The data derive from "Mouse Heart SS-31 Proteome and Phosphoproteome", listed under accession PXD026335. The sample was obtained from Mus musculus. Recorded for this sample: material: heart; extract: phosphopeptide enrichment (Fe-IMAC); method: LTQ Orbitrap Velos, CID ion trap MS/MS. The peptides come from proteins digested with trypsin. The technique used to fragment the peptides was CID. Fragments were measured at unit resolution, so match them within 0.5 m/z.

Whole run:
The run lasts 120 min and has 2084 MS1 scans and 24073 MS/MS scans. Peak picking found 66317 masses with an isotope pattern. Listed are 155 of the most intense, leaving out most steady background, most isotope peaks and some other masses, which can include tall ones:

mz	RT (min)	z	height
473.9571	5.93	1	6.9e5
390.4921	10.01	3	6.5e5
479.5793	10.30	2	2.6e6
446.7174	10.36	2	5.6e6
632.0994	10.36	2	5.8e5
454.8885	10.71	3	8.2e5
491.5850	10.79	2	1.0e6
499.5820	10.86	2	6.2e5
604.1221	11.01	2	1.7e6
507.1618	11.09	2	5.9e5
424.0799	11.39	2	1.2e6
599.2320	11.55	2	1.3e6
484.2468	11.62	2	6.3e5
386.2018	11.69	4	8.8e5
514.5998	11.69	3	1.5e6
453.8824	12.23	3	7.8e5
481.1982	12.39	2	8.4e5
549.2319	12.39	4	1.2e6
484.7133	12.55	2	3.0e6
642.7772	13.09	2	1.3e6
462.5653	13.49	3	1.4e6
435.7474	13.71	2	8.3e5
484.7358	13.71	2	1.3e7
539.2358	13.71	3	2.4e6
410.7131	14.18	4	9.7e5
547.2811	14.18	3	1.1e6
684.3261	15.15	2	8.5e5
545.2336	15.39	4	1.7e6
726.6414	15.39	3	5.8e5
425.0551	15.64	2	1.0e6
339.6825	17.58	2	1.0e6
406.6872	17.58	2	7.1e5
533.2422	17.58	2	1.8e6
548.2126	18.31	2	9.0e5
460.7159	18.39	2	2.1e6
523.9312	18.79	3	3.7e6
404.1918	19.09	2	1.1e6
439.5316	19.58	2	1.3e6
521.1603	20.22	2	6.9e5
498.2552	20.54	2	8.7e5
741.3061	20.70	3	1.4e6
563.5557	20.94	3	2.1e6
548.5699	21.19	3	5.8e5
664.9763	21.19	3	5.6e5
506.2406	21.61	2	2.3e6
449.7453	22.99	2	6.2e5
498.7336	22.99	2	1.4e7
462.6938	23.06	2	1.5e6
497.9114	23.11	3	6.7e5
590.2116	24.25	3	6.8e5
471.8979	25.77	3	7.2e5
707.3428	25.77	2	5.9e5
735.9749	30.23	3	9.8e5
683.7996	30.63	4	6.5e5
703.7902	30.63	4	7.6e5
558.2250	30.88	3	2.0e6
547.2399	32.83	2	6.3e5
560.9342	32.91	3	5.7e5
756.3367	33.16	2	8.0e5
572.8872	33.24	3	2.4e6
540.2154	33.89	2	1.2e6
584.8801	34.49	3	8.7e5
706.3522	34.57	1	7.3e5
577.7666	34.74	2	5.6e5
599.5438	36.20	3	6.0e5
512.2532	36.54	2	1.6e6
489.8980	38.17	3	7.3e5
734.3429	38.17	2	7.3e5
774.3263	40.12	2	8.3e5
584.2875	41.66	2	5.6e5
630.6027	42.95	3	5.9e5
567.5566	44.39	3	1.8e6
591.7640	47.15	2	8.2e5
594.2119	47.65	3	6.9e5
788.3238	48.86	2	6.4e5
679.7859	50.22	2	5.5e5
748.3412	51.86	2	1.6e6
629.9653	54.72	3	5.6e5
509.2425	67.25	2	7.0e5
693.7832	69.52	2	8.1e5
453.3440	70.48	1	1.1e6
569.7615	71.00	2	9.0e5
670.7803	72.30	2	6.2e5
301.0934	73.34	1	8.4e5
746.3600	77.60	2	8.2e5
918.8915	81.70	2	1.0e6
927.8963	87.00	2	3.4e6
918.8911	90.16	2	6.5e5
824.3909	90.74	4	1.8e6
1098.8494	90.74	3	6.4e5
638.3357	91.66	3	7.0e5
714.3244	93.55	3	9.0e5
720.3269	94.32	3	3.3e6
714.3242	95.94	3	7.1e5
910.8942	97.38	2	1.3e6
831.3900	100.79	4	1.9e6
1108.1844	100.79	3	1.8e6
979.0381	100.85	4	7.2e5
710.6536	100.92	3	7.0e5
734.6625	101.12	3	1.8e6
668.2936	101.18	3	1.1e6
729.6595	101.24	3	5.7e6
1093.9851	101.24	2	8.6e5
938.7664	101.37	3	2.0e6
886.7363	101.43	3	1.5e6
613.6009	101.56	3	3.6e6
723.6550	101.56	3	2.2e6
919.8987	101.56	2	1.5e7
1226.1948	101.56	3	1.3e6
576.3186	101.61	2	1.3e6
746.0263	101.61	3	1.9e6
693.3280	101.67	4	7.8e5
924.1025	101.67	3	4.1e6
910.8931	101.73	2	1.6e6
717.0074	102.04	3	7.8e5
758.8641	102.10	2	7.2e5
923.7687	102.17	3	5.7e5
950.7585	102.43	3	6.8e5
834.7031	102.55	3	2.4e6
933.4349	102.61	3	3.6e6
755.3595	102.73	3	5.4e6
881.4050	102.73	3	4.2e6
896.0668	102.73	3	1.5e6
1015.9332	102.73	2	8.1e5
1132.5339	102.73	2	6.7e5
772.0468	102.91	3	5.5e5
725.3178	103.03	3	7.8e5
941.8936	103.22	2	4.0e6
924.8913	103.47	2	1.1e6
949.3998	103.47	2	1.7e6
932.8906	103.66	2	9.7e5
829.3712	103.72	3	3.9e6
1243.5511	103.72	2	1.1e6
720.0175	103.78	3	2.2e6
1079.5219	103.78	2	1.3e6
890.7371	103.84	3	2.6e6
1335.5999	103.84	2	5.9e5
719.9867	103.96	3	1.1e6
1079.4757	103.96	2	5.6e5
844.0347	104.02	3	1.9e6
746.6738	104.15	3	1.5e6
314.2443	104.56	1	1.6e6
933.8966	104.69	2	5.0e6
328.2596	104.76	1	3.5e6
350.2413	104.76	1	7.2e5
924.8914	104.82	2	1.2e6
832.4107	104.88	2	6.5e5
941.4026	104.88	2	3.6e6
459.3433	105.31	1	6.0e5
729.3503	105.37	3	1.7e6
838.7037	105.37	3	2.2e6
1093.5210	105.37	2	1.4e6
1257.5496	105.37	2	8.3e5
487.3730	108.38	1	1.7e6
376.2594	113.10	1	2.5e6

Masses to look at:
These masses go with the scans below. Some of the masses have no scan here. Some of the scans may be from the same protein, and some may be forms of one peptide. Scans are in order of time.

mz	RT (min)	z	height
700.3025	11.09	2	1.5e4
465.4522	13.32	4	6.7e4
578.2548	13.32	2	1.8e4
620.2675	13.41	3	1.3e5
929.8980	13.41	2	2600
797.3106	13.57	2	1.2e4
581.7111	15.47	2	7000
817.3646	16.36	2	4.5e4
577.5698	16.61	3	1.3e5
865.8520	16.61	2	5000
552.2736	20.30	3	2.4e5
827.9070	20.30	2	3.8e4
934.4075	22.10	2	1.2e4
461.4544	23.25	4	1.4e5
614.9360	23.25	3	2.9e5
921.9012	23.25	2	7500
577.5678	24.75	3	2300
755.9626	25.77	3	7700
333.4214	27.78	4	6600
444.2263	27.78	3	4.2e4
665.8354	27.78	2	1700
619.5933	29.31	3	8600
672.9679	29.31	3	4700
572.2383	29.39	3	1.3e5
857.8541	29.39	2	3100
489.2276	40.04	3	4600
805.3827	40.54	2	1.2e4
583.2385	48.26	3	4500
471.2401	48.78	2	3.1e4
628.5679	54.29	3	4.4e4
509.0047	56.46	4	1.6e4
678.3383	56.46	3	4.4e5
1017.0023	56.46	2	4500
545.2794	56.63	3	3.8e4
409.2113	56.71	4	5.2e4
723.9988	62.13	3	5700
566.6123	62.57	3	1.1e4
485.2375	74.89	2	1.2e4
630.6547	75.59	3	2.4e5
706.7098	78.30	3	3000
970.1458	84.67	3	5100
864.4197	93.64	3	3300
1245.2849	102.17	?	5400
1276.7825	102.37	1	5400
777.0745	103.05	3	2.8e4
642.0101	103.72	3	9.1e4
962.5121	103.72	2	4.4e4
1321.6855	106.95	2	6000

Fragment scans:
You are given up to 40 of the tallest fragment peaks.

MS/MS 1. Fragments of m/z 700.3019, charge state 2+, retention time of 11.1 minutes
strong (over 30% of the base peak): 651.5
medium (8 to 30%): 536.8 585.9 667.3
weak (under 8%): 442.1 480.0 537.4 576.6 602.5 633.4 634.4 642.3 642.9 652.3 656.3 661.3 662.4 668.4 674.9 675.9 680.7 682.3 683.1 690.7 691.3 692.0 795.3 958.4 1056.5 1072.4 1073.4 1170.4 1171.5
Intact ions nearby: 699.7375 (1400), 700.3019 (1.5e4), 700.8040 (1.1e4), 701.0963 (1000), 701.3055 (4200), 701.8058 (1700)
Top candidate: TKPDYSTGHS(+79.97)AR
Est. probability: 0.65
Could also be: TKPDYST(+79.97)GHSAR (0.20); TKPDYS(+79.97)TGHSAR (0.15)
Peak annotations for the leading candidate: 1170.4 [y10] | 585.9 [y10++] | 1072.4 [y10-H3PO4] | 536.8 [y10-H3PO4++] | 1056.5 [b10-H3PO4] | 651.5 [prec-H3PO4++] | 1171.5 [y10 M+1]

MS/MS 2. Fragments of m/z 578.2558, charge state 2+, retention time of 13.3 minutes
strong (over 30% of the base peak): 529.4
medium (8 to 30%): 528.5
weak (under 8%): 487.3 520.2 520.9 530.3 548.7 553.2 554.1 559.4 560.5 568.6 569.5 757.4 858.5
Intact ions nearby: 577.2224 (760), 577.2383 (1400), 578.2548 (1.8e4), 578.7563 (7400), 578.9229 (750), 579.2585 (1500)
Top candidate: AKEELGEGS(+79.97)R
Est. probability: 0.90
Could also be: none found
Peak annotations: 528.5 [y4] | 487.3 [y5-H3PO4] | 858.5 [y8-H3PO4] | 553.2 [b5-H2O] | 529.4 [prec-H3PO4++] | 569.5 [prec-H2O++] | 554.1 [b5-H2O M+1]

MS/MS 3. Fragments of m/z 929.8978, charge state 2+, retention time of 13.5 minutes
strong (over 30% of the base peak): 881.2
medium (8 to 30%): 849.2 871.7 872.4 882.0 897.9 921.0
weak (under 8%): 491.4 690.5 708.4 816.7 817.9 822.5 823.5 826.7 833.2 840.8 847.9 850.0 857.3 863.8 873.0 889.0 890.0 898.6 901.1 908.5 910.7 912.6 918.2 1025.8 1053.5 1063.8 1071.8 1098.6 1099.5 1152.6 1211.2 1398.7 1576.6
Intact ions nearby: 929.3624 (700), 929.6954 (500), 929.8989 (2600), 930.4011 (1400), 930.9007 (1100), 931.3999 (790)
Top candidate: KRHS(+79.97)GDFGADAQGAM(+15.99)SK
Est. probability: 0.85
Could also be: none found
Peak annotations: 816.7 [y16-H3PO4++] | 491.4 [b4-H3PO4] | 1053.5 [b10-H3PO4] | 881.2 [prec-H3PO4++] | 921.0 [prec-H2O++]

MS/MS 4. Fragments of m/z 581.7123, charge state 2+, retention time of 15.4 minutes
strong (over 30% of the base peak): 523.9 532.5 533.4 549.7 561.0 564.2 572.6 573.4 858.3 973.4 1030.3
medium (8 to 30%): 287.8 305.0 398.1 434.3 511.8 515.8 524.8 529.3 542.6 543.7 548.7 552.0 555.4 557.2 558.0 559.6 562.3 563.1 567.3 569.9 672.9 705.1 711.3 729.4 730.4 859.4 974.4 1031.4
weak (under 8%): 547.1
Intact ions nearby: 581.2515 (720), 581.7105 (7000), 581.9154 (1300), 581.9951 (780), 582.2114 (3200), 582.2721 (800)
Top candidate: RNS(+79.97)GSFEDGN
Est. probability: 0.70
Could also be: RNSGS(+79.97)FEDGN (0.15)
Peak annotations for the leading candidate: 305.0 [y3] | 434.3 [y4] | 729.4 [b6] | 858.3 [b7] | 973.4 [b8] | 1030.3 [b9] | 515.8 [b9++] | 711.3 [b6-H2O] | 564.2 [b5-H2O or y5-NH3] | 532.5 [prec-H3PO4++] | 572.6 [prec-H2O++] | 730.4 [b6 M+1] | 859.4 [b7 M+1] | 974.4 [b8 M+1] | 1031.4 [b9 M+1]

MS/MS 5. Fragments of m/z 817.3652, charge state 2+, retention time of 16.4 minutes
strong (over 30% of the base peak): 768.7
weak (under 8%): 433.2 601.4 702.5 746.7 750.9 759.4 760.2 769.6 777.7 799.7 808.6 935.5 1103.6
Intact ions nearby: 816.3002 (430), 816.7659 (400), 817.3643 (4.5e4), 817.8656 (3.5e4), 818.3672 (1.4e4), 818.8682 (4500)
Top candidate: AAAQYSSQKS(+79.97)VEER
Est. probability: 0.40
Could also be: AAAQYSS(+79.97)QKSVEER (0.10); AAAQYS(+79.97)SQKSVEER (0.10)
Peak annotations for the leading candidate: 433.2 [y3] | 935.5 [b9] | 601.4 [y5-H3PO4] | 1103.6 [b11-H3PO4] | 768.7 [prec-H3PO4++] | 808.6 [prec-H2O++]

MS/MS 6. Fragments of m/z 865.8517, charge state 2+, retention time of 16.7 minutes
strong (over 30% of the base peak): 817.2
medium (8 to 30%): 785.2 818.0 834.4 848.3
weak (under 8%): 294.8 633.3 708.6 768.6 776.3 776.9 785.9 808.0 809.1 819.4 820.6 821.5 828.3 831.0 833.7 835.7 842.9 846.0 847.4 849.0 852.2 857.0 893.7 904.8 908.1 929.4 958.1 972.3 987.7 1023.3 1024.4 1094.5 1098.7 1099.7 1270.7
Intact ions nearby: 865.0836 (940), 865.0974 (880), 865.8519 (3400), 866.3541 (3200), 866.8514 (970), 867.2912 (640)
Top candidate: RHS(+79.97)GDFGADAQGAM(+15.99)SK
Est. probability: 0.90
Could also be: none found
Peak annotations: 1270.7 [y13] | 633.3 [b5] | 908.1 [b8] | 1023.3 [b9] | 1094.5 [b10] | 819.4 [b7-H2O] | 817.2 [prec-H3PO4++] | 857.0 [prec-H2O++] | 1024.4 [b9 M+1]

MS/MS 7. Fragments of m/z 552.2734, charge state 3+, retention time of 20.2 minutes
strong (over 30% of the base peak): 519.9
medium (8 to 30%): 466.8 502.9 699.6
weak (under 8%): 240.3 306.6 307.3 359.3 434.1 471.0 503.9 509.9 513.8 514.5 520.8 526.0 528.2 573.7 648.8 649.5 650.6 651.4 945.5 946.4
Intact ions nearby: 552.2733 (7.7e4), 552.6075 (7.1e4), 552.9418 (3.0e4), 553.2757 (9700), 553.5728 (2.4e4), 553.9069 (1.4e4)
Top candidate: (+42.01)-SQPGPKPAAS(+79.97)PRPSR
Est. probability: 0.90
Could also be: none found
Peak annotations: 306.6 [y5++] | 699.6 [y13++] | 466.8 [y13+++] | 945.5 [b10-H3PO4] | 519.9 [prec-H3PO4+++] | 946.4 [b10-H3PO4 M+1]

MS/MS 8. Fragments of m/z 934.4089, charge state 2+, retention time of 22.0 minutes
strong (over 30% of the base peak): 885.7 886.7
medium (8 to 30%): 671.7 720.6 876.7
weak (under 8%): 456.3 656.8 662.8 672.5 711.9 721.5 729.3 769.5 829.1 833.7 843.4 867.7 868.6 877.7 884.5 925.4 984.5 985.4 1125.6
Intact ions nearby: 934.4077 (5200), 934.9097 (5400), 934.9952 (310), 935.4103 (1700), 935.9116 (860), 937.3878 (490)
Top candidate: IAEDPSRDGPSPTS(+79.97)GSSK
Est. probability: 0.25
Could also be: IAEDPSRDGPSPTSGSS(+79.97)K (0.25); IAEDPSRDGPSPTSGS(+79.97)SK (0.25); IAEDPSRDGPS(+79.97)PTSGSSK (0.10)
Peak annotations for the leading candidate: 984.5 [y10] | 720.6 [y14++] | 884.5 [b8] | 1125.6 [b11] | 671.7 [y13++ or y14-H3PO4++] | 885.7 [prec-H3PO4++] | 925.4 [prec-H2O++] | 985.4 [y10 M+1]

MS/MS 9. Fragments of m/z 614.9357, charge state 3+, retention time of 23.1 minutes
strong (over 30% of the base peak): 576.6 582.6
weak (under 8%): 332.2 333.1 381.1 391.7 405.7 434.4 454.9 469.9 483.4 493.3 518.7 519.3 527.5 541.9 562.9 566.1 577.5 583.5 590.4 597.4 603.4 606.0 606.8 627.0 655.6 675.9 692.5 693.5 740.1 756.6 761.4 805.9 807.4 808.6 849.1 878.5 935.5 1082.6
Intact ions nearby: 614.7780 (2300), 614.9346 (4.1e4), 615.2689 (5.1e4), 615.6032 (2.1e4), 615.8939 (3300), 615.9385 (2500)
Top candidate: KRHS(+79.97)GDFGADAQGAMSK
Est. probability: 0.99
Could also be: none found
Peak annotations: 493.3 [y5] | 692.5 [y7] | 807.4 [y8] | 878.5 [y9] | 935.5 [y10] | 1082.6 [y11] | 541.9 [y11++] | 761.4 [b6] | 454.9 [b7++] | 483.4 [b8++] | 576.6 [b10++] | 675.9 [b12++] | 434.4 [b8-H3PO4++] | 527.5 [b10-H3PO4++] | 562.9 [b11-H3PO4++] | 627.0 [b12-H3PO4++] | 655.6 [b13-H3PO4++] | 756.6 [b15-H3PO4++] | 582.6 [prec-H3PO4+++] | 693.5 [y7 M+1] | 808.6 [y8 M+1]

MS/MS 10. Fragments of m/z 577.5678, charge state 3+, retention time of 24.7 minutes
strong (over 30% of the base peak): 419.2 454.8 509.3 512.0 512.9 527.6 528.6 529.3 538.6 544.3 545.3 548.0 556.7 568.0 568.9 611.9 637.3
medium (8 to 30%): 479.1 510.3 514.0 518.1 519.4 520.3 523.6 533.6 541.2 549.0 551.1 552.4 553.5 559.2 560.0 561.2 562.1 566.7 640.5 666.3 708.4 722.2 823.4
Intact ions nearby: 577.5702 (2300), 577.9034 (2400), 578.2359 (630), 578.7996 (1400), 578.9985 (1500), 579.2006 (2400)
Top candidate: RHS(+79.97)GDFGADAQGAM(+15.99)SK
Est. probability: 0.90
Could also be: none found
Peak annotations: 509.3 [y5] | 637.3 [y6] | 708.4 [y7] | 823.4 [y8] | 518.1 [b4] | 419.2 [b7++] | 454.8 [b8++] | 512.0 [b9++] | 548.0 [b10++] | 611.9 [b11++] | 640.5 [b12++] | 545.3 [prec-H3PO4+++] | 510.3 [y5 M+1]

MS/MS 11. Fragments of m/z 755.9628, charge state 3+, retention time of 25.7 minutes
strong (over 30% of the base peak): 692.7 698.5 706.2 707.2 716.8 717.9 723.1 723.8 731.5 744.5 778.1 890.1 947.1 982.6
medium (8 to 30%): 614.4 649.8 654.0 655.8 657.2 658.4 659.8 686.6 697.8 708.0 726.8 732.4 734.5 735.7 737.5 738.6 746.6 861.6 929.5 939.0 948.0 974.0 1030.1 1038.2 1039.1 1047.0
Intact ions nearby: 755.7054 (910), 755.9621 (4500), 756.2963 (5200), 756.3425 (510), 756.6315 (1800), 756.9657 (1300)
Top candidate: (+42.01)-MEANGS(+79.97)PGTSGSANDSQHDPGK
Est. probability: 0.85
Could also be: none found
Peak annotations: 778.1 [y16++] | 861.6 [y17++] | 890.1 [y18++] | 947.1 [y19++] | 982.6 [y20++] | 1047.0 [y21++] | 698.5 [y21+++] | 692.7 [b14++] | 744.5 [b16-H3PO4++] | 723.1 [prec-H3PO4+++]

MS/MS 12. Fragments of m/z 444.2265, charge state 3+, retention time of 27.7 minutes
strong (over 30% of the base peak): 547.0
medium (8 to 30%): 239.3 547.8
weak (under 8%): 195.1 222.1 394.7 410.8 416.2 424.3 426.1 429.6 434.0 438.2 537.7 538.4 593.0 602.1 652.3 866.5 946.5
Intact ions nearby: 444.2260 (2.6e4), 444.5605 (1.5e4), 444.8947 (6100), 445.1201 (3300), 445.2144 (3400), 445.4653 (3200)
Top candidate: THPETLDKFDK
Est. probability: 0.99
Could also be: none found
Peak annotations: 866.5 [y7] | 434.0 [y7++] | 547.0 [y9++] | 410.8 [y10+++] | 239.3 [b2] | 593.0 [b10++]

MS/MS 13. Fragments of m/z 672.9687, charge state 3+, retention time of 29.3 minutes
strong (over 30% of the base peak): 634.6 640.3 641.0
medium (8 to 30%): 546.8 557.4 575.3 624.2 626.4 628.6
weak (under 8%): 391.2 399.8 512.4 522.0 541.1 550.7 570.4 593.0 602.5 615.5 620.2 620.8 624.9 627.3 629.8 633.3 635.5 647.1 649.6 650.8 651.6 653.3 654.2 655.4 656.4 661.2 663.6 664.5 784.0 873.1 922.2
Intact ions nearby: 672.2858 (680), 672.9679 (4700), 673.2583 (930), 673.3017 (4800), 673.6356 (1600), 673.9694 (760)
Top candidate: unidentified

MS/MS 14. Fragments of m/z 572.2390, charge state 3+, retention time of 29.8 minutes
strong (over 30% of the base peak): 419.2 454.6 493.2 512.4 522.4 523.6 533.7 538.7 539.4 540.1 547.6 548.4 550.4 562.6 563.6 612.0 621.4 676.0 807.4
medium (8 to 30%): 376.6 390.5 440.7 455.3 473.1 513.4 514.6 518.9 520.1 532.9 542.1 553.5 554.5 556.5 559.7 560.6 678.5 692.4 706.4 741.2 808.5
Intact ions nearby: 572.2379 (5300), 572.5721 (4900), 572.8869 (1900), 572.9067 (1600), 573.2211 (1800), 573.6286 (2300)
Relative to scan 10, the neutral mass is about 15.99 Da lighter. The peaks in common include scan 10's b8++, b9++, b10++ and b11++. Moved by the same mass: scan 10's y5 to 493.2, y6 to 621.4, y7 to 692.4, y8 to 807.4.
Top candidate: RHS(+79.97)GDFGADAQGAMSK
Est. probability: 0.99
Could also be: none found
Peak annotations: 493.2 [y5] | 621.4 [y6] | 692.4 [y7] | 807.4 [y8] | 542.1 [y11++] | 454.6 [b8++] | 512.4 [b9++] | 547.6 [b10++] | 612.0 [b11++] | 676.0 [b13++] | 741.2 [b14++] | 808.5 [y8 M+1]

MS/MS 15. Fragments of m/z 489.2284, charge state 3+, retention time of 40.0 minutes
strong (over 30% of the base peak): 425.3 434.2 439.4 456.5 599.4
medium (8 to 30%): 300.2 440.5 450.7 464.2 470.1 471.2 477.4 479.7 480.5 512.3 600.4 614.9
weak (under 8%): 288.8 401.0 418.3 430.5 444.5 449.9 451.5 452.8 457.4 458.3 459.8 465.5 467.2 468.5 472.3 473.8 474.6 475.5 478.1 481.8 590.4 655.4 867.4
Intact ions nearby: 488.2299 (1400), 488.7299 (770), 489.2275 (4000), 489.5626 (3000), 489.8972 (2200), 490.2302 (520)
Top candidate: RLEISPDSS(+79.97)PER
Est. probability: 0.65
Could also be: RLEISPDS(+79.97)SPER (0.25)
Peak annotations for the leading candidate: 867.4 [y7] | 434.2 [y7++] | 512.3 [b4] | 599.4 [b5] | 300.2 [b5++] | 449.9 [b8++] | 470.1 [y4-H3PO4] | 425.3 [y7-H2O++] | 456.5 [prec-H3PO4+++] | 600.4 [b5 M+1]

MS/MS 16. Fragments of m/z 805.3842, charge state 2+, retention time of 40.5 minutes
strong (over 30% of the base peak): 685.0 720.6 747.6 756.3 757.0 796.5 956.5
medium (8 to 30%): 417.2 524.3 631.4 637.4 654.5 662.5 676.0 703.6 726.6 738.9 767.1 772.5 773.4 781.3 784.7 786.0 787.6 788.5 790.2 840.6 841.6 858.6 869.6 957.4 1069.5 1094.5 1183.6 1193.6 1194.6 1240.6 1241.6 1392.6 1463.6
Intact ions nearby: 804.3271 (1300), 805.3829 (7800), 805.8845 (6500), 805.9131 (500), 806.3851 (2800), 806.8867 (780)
Top candidate: AVAQGNLSS(+79.97)ADVQAAK
Est. probability: 0.75
Could also be: AVAQGNLS(+79.97)SADVQAAK (0.25)
Peak annotations for the leading candidate: 417.2 [y4] | 631.4 [y6] | 956.5 [y9] | 1069.5 [y10] | 1183.6 [y11] | 1240.6 [y12] | 685.0 [y13++] | 720.6 [y14++] | 654.5 [b7] | 1094.5 [b11] | 1193.6 [b12] | 1392.6 [b14] | 1463.6 [b15] | 858.6 [y9-H3PO4] | 676.0 [y13-H2O++] | 524.3 [b6-NH3] | 637.4 [b7-NH3] | 756.3 [prec-H3PO4++] | 796.5 [prec-H2O++] | 957.4 [y9 M+1] | 1194.6 [b12 M+1] | 1241.6 [y12 M+1]

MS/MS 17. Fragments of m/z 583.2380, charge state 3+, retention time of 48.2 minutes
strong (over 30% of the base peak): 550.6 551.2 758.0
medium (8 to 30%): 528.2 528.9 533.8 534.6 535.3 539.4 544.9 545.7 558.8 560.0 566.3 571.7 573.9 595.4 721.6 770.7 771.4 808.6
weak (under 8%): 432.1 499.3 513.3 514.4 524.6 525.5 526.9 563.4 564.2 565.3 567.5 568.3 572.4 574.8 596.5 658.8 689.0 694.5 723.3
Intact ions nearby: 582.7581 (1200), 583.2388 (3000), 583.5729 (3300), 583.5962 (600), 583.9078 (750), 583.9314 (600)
Top candidate: AHYGHS(+79.97)EYQYAWR
Est. probability: 0.85
Could also be: AHYGHSEY(+79.97)QYAWR (0.10)
Peak annotations for the leading candidate: 432.1 [y3] | 595.4 [y4] | 723.3 [y5] | 689.0 [y10++] | 770.7 [y11++] | 566.3 [b5] | 513.3 [b8++] | 658.8 [b10++] | 694.5 [b11++] | 721.6 [y11-H3PO4++] | 528.2 [b9-H3PO4++] | 550.6 [prec-H3PO4+++] | 596.5 [y4 M+1]

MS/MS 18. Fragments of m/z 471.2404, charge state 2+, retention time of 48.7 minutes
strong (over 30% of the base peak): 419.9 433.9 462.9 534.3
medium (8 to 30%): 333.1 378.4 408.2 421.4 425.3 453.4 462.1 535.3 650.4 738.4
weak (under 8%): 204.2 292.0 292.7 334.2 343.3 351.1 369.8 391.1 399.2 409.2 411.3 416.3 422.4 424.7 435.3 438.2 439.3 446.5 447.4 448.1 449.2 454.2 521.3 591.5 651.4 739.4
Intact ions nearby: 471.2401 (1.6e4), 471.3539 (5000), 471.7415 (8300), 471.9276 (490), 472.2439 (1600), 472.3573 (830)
Top candidate: YKELGFQG
Est. probability: 0.99
Could also be: none found
Peak annotations: 204.2 [y2] | 351.1 [y3] | 408.2 [y4] | 521.3 [y5] | 650.4 [y6] | 421.4 [b3] | 534.3 [b4] | 591.5 [b5] | 738.4 [b6] | 433.9 [b7++] | 333.1 [y3-H2O] | 391.1 [y4-NH3] | 462.1 [prec-H2O++] | 409.2 [y4 M+1] | 535.3 [b4 M+1] | 651.4 [y6 M+1] | 739.4 [b6 M+1]

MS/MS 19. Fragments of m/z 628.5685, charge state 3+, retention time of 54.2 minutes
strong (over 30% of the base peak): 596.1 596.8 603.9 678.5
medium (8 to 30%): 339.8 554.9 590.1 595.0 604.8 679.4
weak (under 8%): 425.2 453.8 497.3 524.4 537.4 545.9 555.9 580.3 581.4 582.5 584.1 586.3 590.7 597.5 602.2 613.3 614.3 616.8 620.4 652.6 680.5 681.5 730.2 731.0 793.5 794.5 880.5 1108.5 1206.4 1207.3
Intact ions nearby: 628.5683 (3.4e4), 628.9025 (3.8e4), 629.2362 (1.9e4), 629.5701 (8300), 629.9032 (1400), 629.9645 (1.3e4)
Top candidate: T(+79.97)YGVPDPS(+79.97)NTGQM(+15.99)GGAR
Est. probability: 0.35
Could also be: T(+79.97)Y(+79.97)GVPDPSNTGQM(+15.99)GGAR (0.30); TY(+79.97)GVPDPS(+79.97)NTGQM(+15.99)GGAR (0.05)
Peak annotations for the leading candidate: 793.5 [y8] | 596.8 [b10++] | 595.0 [y12-H3PO4++] | 580.3 [b5-H2O] | 596.1 [prec-H3PO4+++] | 794.5 [y8 M+1]

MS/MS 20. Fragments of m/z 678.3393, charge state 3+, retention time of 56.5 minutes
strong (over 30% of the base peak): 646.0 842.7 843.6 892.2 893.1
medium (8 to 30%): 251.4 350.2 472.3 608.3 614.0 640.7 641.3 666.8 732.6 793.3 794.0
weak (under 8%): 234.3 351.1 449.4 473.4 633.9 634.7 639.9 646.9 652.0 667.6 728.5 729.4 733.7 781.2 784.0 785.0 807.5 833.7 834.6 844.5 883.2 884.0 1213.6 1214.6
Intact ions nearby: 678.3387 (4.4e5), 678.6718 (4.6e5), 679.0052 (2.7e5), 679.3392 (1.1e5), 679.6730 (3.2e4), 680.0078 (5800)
Top candidate: LHVVENDFVGRQS(+79.97)PVTR
Est. probability: 0.90
Could also be: none found
Peak annotations: 472.3 [y4] | 614.0 [y10++] | 728.5 [y12++] | 842.7 [y14++] | 892.2 [y15++] | 640.7 [y16+++] | 251.4 [b2] | 350.2 [b3] | 449.4 [b4] | 807.5 [b7] | 633.9 [b11++] | 784.0 [y13-H2O++] | 608.3 [y16-H3PO4+++] | 732.6 [b13-H3PO4++] | 793.3 [y13++ or y14-H3PO4++] | 646.0 [prec-H3PO4+++] | 351.1 [b3 M+1] | 473.4 [y4 M+1]

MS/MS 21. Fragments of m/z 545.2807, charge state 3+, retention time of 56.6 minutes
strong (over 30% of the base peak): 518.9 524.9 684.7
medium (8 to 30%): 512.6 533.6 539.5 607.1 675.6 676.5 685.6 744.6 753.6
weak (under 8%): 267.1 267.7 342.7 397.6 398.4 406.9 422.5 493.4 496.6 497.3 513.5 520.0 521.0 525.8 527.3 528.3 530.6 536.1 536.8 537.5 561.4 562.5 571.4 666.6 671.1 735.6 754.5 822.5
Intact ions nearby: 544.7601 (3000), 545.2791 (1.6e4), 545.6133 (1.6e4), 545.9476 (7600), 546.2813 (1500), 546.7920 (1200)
Top candidate: (+27.99)-THPETLDKFDKFK
Est. probability: 0.90
Could also be: none found
Peak annotations: 422.5 [y3] | 537.5 [y4] | 406.9 [y6++] | 571.4 [y9++] | 684.7 [y11++] | 267.1 [b2] | 493.4 [b4] | 822.5 [b7] | 607.1 [b10++] | 671.1 [b11++] | 744.6 [b12++] | 675.6 [y11-H2O++] | 539.5 [prec-H2O+++]

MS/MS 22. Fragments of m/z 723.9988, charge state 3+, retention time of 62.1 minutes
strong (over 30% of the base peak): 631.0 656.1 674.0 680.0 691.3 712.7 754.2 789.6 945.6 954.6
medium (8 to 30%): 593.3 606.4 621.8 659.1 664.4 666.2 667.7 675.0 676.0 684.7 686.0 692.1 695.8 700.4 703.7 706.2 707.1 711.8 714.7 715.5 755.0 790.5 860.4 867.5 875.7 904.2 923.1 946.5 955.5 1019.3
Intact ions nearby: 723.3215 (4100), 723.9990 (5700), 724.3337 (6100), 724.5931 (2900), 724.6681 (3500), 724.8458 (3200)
Top candidate: LGS(+79.97)PARHSPLDVPVAGDGTED
Est. probability: 0.50
Could also be: LGSPARHS(+79.97)PLDVPVAGDGTED (0.30)
Peak annotations for the leading candidate: 593.3 [y6] | 664.4 [y7] | 860.4 [y9] | 606.4 [b11++] | 656.1 [b12++] | 754.2 [b14++] | 789.6 [b15++] | 875.7 [b17++] | 904.2 [b18++] | 954.6 [b19++] | 1019.3 [b20++] | 680.0 [b20+++] | 945.6 [b19-H2O++] | 691.3 [prec-H3PO4+++]

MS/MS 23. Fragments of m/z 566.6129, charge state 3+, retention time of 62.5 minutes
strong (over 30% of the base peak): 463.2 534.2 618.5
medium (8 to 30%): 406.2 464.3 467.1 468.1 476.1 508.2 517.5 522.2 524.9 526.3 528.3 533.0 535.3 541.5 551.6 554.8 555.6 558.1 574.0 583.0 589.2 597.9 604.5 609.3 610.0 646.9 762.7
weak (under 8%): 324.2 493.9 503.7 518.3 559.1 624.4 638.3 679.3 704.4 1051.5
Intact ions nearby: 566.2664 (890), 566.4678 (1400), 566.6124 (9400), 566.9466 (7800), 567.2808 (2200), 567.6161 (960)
Top candidate: SSS(+79.97)PGKLLGSGLAGGSSR
Est. probability: 0.70
Could also be: SS(+79.97)SPGKLLGSGLAGGSSR (0.10); S(+79.97)SSPGKLLGSGLAGGSSR (0.05)
Peak annotations for the leading candidate: 406.2 [y4] | 463.2 [y5] | 704.4 [y8] | 679.3 [y15++] | 624.4 [b6] | 1051.5 [b11] | 583.0 [b12++] | 618.5 [b13++] | 646.9 [b14++] | 574.0 [b12-H2O++] | 609.3 [b13-H2O++] | 597.9 [b14-H3PO4++] | 526.3 [b6-H3PO4 or b11++] | 762.7 [y16++ or b17++] | 464.3 [y5 M+1]

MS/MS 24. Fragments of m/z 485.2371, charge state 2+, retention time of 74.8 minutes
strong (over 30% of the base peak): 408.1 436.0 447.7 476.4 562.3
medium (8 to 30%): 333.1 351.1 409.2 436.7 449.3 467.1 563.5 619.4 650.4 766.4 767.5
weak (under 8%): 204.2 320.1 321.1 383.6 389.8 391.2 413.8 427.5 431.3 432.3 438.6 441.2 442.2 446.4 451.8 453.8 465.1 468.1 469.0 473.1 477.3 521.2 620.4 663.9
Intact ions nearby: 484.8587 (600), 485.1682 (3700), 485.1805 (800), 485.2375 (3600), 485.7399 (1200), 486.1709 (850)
Against scan 18, the neutral mass is about 27.99 Da heavier. Recurring here: scan 18's y2, y3, y4, y5 and y6. Shifted by that mass, divided by the ion's charge: that scan's b3 to 449.3, b4 to 562.3, b5 to 619.4, b6 to 766.4, b7++ to 447.7.
Top candidate: (+27.99)-YKELGFQG
Est. probability: 0.85
Could also be: none found
Peak annotations: 204.2 [y2] | 351.1 [y3] | 408.1 [y4] | 521.2 [y5] | 650.4 [y6] | 389.8 [y7++] | 320.1 [b2] | 449.3 [b3] | 562.3 [b4] | 619.4 [b5] | 766.4 [b6] | 447.7 [b7++] | 333.1 [y3-H2O] | 391.2 [y4-NH3] | 431.3 [b3-H2O] | 476.4 [prec-H2O++] | 409.2 [y4 M+1] | 563.5 [b4 M+1] | 620.4 [b5 M+1] | 767.5 [b6 M+1]

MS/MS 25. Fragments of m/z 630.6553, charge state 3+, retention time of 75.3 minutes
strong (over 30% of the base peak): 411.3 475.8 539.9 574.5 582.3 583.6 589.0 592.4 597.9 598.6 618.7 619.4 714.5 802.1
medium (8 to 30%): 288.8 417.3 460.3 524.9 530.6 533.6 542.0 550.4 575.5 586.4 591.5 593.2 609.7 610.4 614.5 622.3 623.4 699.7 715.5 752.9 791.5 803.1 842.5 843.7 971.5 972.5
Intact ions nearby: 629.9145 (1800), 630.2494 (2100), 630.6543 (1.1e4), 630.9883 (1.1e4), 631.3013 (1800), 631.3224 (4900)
Top candidate: LGS(+79.97)RPSIQEQSPLELR
Est. probability: 0.75
Could also be: LGSRPS(+79.97)IQEQSPLELR (0.25)
Peak annotations for the leading candidate: 417.3 [y3] | 530.6 [y4] | 714.5 [y6] | 842.5 [y7] | 971.5 [y8] | 550.4 [y9++] | 791.5 [b7] | 460.3 [b8++] | 524.9 [b9++] | 589.0 [b10++] | 802.1 [b14++] | 610.4 [y5-NH3] | 411.3 [b8-H3PO4++] | 475.8 [b9-H3PO4++] | 539.9 [b10-H3PO4++] | 583.6 [b11-H3PO4++] | 752.9 [b14-H3PO4++] | 715.5 [y6 M+1] | 972.5 [y8 M+1]

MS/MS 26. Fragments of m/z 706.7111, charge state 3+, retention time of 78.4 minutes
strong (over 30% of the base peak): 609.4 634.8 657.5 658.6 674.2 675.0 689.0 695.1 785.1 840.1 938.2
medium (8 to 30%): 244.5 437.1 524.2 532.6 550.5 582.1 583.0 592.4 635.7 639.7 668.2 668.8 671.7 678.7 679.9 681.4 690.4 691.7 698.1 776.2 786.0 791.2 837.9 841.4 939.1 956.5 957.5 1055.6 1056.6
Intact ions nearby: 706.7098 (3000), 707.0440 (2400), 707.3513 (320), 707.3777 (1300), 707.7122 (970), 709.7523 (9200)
Top candidate: RKLSS(+79.97)IGIQVDC(+57.02)IQPVPK
Est. probability: 0.45
Could also be: RKLS(+79.97)SIGIQVDC(+57.02)IQPVPK (0.45)
Peak annotations for the leading candidate: 681.4 [y6] | 956.5 [y8] | 1055.6 [y9] | 592.4 [y10++] | 582.1 [b10++] | 776.2 [b13++] | 840.1 [b14++] | 938.2 [b16++] | 791.2 [b14-H3PO4++] | 639.7 [b11++ or y11-H2O++] | 674.2 [prec-H3PO4+++] | 957.5 [y8 M+1] | 1056.6 [y9 M+1]

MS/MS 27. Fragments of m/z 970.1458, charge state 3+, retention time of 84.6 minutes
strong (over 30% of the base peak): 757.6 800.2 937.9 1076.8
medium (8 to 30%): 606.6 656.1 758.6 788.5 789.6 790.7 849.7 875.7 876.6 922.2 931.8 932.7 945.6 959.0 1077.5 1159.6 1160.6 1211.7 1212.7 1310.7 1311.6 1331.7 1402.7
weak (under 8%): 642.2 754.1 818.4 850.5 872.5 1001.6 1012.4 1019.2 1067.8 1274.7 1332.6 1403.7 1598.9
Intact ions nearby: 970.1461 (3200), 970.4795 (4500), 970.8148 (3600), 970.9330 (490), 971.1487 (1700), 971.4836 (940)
Top candidate: LGS(+79.97)PARHSPLDVPVAGDGTEDPSLTALR
Est. probability: 0.60
Could also be: LGSPARHS(+79.97)PLDVPVAGDGTEDPSLTALR (0.30)
Peak annotations for the leading candidate: 757.6 [y7] | 872.5 [y8] | 1001.6 [y9] | 1159.6 [y11] | 1274.7 [y12] | 1331.7 [y13] | 1402.7 [y14] | 1598.9 [y16] | 800.2 [y16++] | 849.7 [y17++] | 1012.4 [y20++] | 1211.7 [b11] | 606.6 [b11++] | 1310.7 [b12] | 656.1 [b12++] | 754.1 [b14++] | 875.7 [b17++] | 1019.2 [b20++] | 1076.8 [b21++] | 788.5 [b8-H3PO4] | 1212.7 [b12-H3PO4] | 945.6 [b19-H2O++] | 937.9 [prec-H3PO4+++] | 758.6 [y7 M+1] | 1160.6 [y11 M+1] | 1311.6 [b12 M+1] | 1332.6 [y13 M+1] | 1403.7 [y14 M+1]

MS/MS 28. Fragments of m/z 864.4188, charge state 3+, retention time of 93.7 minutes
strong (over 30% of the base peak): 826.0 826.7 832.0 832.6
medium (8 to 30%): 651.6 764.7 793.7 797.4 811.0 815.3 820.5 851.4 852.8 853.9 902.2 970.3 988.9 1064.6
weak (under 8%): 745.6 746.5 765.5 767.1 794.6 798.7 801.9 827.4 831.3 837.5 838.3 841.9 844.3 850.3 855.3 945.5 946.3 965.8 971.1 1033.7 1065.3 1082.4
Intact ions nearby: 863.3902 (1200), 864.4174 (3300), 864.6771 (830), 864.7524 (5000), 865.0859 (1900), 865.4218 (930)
Top candidate: DSGPES(+79.97)PGRTPEPFLSLSLDKGPK
Est. probability: 0.40
Could also be: DS(+79.97)GPESPGRTPEPFLSLSLDKGPK (0.15)
Peak annotations for the leading candidate: 651.6 [y12++] | 970.3 [y18++] | 797.4 [y22+++] | 826.0 [y23+++] | 1064.6 [b10] | 815.3 [y15++ or b15-H2O++] | 832.0 [prec-H3PO4+++]

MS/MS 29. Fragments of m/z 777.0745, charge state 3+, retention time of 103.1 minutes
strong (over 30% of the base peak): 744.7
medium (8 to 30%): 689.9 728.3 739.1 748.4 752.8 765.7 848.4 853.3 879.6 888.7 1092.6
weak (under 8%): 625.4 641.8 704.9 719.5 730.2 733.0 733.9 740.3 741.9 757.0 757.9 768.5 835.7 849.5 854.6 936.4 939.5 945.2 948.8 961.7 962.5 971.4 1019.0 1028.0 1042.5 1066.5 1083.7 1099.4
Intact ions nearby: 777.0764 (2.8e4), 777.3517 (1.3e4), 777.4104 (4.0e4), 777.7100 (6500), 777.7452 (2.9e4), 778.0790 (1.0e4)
Top candidate: VVELLADIVQNSSLEDSQIEK
Est. probability: 0.90
Could also be: none found
Peak annotations: 719.5 [y6] | 848.4 [y7] | 739.1 [y13++] | 888.7 [y16++] | 945.2 [y17++] | 879.6 [y16-H2O++] | 853.3 [y15++ or b8] | 849.5 [y7 M+1]

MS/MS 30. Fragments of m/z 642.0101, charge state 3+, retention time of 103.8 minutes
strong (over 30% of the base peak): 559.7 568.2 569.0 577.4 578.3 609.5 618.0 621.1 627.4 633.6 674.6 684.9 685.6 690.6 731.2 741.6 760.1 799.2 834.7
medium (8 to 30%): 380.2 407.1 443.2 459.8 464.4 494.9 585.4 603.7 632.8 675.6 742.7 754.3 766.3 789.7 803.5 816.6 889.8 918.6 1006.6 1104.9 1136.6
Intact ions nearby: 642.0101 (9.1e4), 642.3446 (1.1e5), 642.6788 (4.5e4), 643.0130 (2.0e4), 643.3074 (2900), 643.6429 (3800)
Top candidate: (+27.99)-VEADLAGHGQEVLIGLFK
Est. probability: 0.85
Could also be: none found
Peak annotations: 464.4 [y4] | 577.4 [y5] | 690.6 [y6] | 789.7 [y7] | 918.6 [y8] | 621.1 [y11++] | 684.9 [y13++] | 741.6 [y14++] | 799.2 [y15++] | 834.7 [y16++] | 443.2 [b4] | 627.4 [b6] | 1006.6 [b10] | 568.2 [b11++] | 618.0 [b12++] | 674.6 [b13++] | 731.2 [b14++] | 889.8 [b17++] | 803.5 [b8-H2O] | 494.9 [b10-H2O++ or y14+++]

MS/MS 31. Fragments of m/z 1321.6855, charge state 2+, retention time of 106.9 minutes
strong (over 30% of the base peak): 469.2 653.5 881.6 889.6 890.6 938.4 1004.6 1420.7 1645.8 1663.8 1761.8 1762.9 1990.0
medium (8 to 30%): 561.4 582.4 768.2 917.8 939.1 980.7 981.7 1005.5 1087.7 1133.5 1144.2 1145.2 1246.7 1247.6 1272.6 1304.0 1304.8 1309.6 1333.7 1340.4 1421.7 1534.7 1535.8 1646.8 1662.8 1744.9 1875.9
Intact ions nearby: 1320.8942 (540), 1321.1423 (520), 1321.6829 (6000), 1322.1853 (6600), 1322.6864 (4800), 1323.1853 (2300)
Top candidate: (+27.99)-VVELLADIVQNSSLEDSQIEKER
Est. probability: 0.90
Could also be: none found
Peak annotations: 561.4 [y4] | 889.6 [y7] | 1004.6 [y8] | 1133.5 [y9] | 1246.7 [y10] | 1333.7 [y11] | 1420.7 [y12] | 1534.7 [y13] | 1662.8 [y14] | 1761.8 [y15] | 938.4 [y16++] | 1990.0 [y17] | 1087.7 [y19++] | 1144.2 [y20++] | 469.2 [b4] | 582.4 [b5] | 653.5 [b6] | 881.6 [b8] | 980.7 [b9] | 1309.6 [b12] | 1645.8 [y14-NH3] | 1744.9 [y15-NH3] | 768.2 [y13++ or b7] | 890.6 [y7 M+1] | 981.7 [b9 M+1] | 1005.5 [y8 M+1] | 1247.6 [y10 M+1] | 1421.7 [y12 M+1] | 1535.8 [y13 M+1] | 1646.8 [y14-NH3 M+1] | 1762.9 [y15 M+1]

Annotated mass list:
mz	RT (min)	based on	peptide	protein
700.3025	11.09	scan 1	TKPDYSTGHS(+79.97)AR (site uncertain)	Ryr2
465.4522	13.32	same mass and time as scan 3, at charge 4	KRHS(+79.97)GDFGADAQGAM(+15.99)SK	Mb
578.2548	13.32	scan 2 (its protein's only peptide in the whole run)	AKEELGEGS(+79.97)R	Tmem38a (rests on one peptide)
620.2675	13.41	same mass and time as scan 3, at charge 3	KRHS(+79.97)GDFGADAQGAM(+15.99)SK	Mb
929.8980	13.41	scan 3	KRHS(+79.97)GDFGADAQGAM(+15.99)SK	Mb
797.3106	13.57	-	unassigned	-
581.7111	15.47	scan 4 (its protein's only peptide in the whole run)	RNS(+79.97)GSFEDGN (site uncertain)	Tnni3k (rests on one peptide)
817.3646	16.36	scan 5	AAAQYSSQKS(+79.97)VEER (only a guess)	Pkp2, if the peptide is right
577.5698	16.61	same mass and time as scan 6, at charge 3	RHS(+79.97)GDFGADAQGAM(+15.99)SK	Mb
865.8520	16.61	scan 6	RHS(+79.97)GDFGADAQGAM(+15.99)SK	Mb
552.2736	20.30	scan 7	(+42.01)-SQPGPKPAAS(+79.97)PRPSR	Cast
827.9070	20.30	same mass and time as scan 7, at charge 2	(+42.01)-SQPGPKPAAS(+79.97)PRPSR	Cast
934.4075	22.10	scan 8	IAEDPSRDGPSPTS(+79.97)GSSK (site uncertain)	Ryr2
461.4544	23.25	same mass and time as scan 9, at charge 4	KRHS(+79.97)GDFGADAQGAMSK	Mb
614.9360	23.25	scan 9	KRHS(+79.97)GDFGADAQGAMSK	Mb
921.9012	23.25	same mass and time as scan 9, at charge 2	KRHS(+79.97)GDFGADAQGAMSK	Mb
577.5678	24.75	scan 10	RHS(+79.97)GDFGADAQGAM(+15.99)SK	Mb
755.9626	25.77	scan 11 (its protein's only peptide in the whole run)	(+42.01)-MEANGS(+79.97)PGTSGSANDSQHDPGK	Msi2 (rests on one peptide)
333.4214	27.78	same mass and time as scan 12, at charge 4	THPETLDKFDK	Mb
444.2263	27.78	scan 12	THPETLDKFDK	Mb
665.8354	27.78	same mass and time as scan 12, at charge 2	THPETLDKFDK	Mb
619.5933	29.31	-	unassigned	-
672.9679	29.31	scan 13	unassigned	-
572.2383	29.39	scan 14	RHS(+79.97)GDFGADAQGAMSK	Mb
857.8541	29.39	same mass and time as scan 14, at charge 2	RHS(+79.97)GDFGADAQGAMSK	Mb
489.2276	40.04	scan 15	RLEISPDSS(+79.97)PER (site uncertain)	Pkp2
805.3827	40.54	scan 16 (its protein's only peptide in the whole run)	AVAQGNLSS(+79.97)ADVQAAK (site uncertain)	Uqcrc2 (rests on one peptide)
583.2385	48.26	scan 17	AHYGHS(+79.97)EYQYAWR (site uncertain)	Pkp2
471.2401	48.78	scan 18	YKELGFQG	Mb
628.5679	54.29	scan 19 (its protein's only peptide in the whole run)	T(+79.97)YGVPDPS(+79.97)NTGQM(+15.99)GGAR (only a guess)	Ncoa3, if the peptide is right (rests on one peptide)
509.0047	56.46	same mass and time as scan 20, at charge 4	LHVVENDFVGRQS(+79.97)PVTR	Pkp2
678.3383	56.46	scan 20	LHVVENDFVGRQS(+79.97)PVTR	Pkp2
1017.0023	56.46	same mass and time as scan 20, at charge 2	LHVVENDFVGRQS(+79.97)PVTR	Pkp2
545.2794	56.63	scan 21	(+27.99)-THPETLDKFDKFK	Mb
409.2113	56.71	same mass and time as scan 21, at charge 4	(+27.99)-THPETLDKFDKFK	Mb
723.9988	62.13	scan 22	LGS(+79.97)PARHSPLDVPVAGDGTED (uncertain)	Palmd, if the peptide is right
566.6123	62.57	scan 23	SSS(+79.97)PGKLLGSGLAGGSSR (site uncertain)	Clasp1
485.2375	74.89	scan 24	(+27.99)-YKELGFQG	Mb
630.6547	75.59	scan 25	LGS(+79.97)RPSIQEQSPLELR (site uncertain)	Xirp1
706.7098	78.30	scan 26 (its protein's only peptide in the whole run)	RKLSS(+79.97)IGIQVDC(+57.02)IQPVPK (site uncertain)	Dlgap4 (rests on one peptide)
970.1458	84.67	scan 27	LGS(+79.97)PARHSPLDVPVAGDGTEDPSLTALR (site uncertain)	Palmd
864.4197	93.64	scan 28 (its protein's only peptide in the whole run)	DSGPES(+79.97)PGRTPEPFLSLSLDKGPK (only a guess)	Prune2, if the peptide is right (rests on one peptide)
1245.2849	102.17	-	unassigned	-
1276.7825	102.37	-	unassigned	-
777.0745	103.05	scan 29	VVELLADIVQNSSLEDSQIEK	Uqcrc1
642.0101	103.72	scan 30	(+27.99)-VEADLAGHGQEVLIGLFK	Mb
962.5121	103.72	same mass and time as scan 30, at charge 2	(+27.99)-VEADLAGHGQEVLIGLFK	Mb
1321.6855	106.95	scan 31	(+27.99)-VVELLADIVQNSSLEDSQIEKER	Uqcrc1

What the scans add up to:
- Scans 1 and 8: 2 peptides of Ryanodine receptor 2 (Ryr2, E9Q401). These scans cover residues 1393-1404 and 2352-2369 of its 4966 residues.
- Scans 3, 6, 9, 10, 12, 14, 18, 21, 24 and 30: 6 peptides of Myoglobin (Mb, P04247). These scans cover residues 18-48, 118-134 and 147-154 of its 154 residues.
- Scans 15, 17 and 20: 3 peptides of Plakophilin-2 (Pkp2, Q9CQ73). These scans cover residues 90-106 and 147-171 of its 795 residues. Scan 5 may belong here too.
- Scans 29 and 31: 2 peptides of Cytochrome b-c1 complex subunit 1, mitochondrial (Uqcrc1, Q9CZ13). These scans cover residues 143-165 of its 480 residues.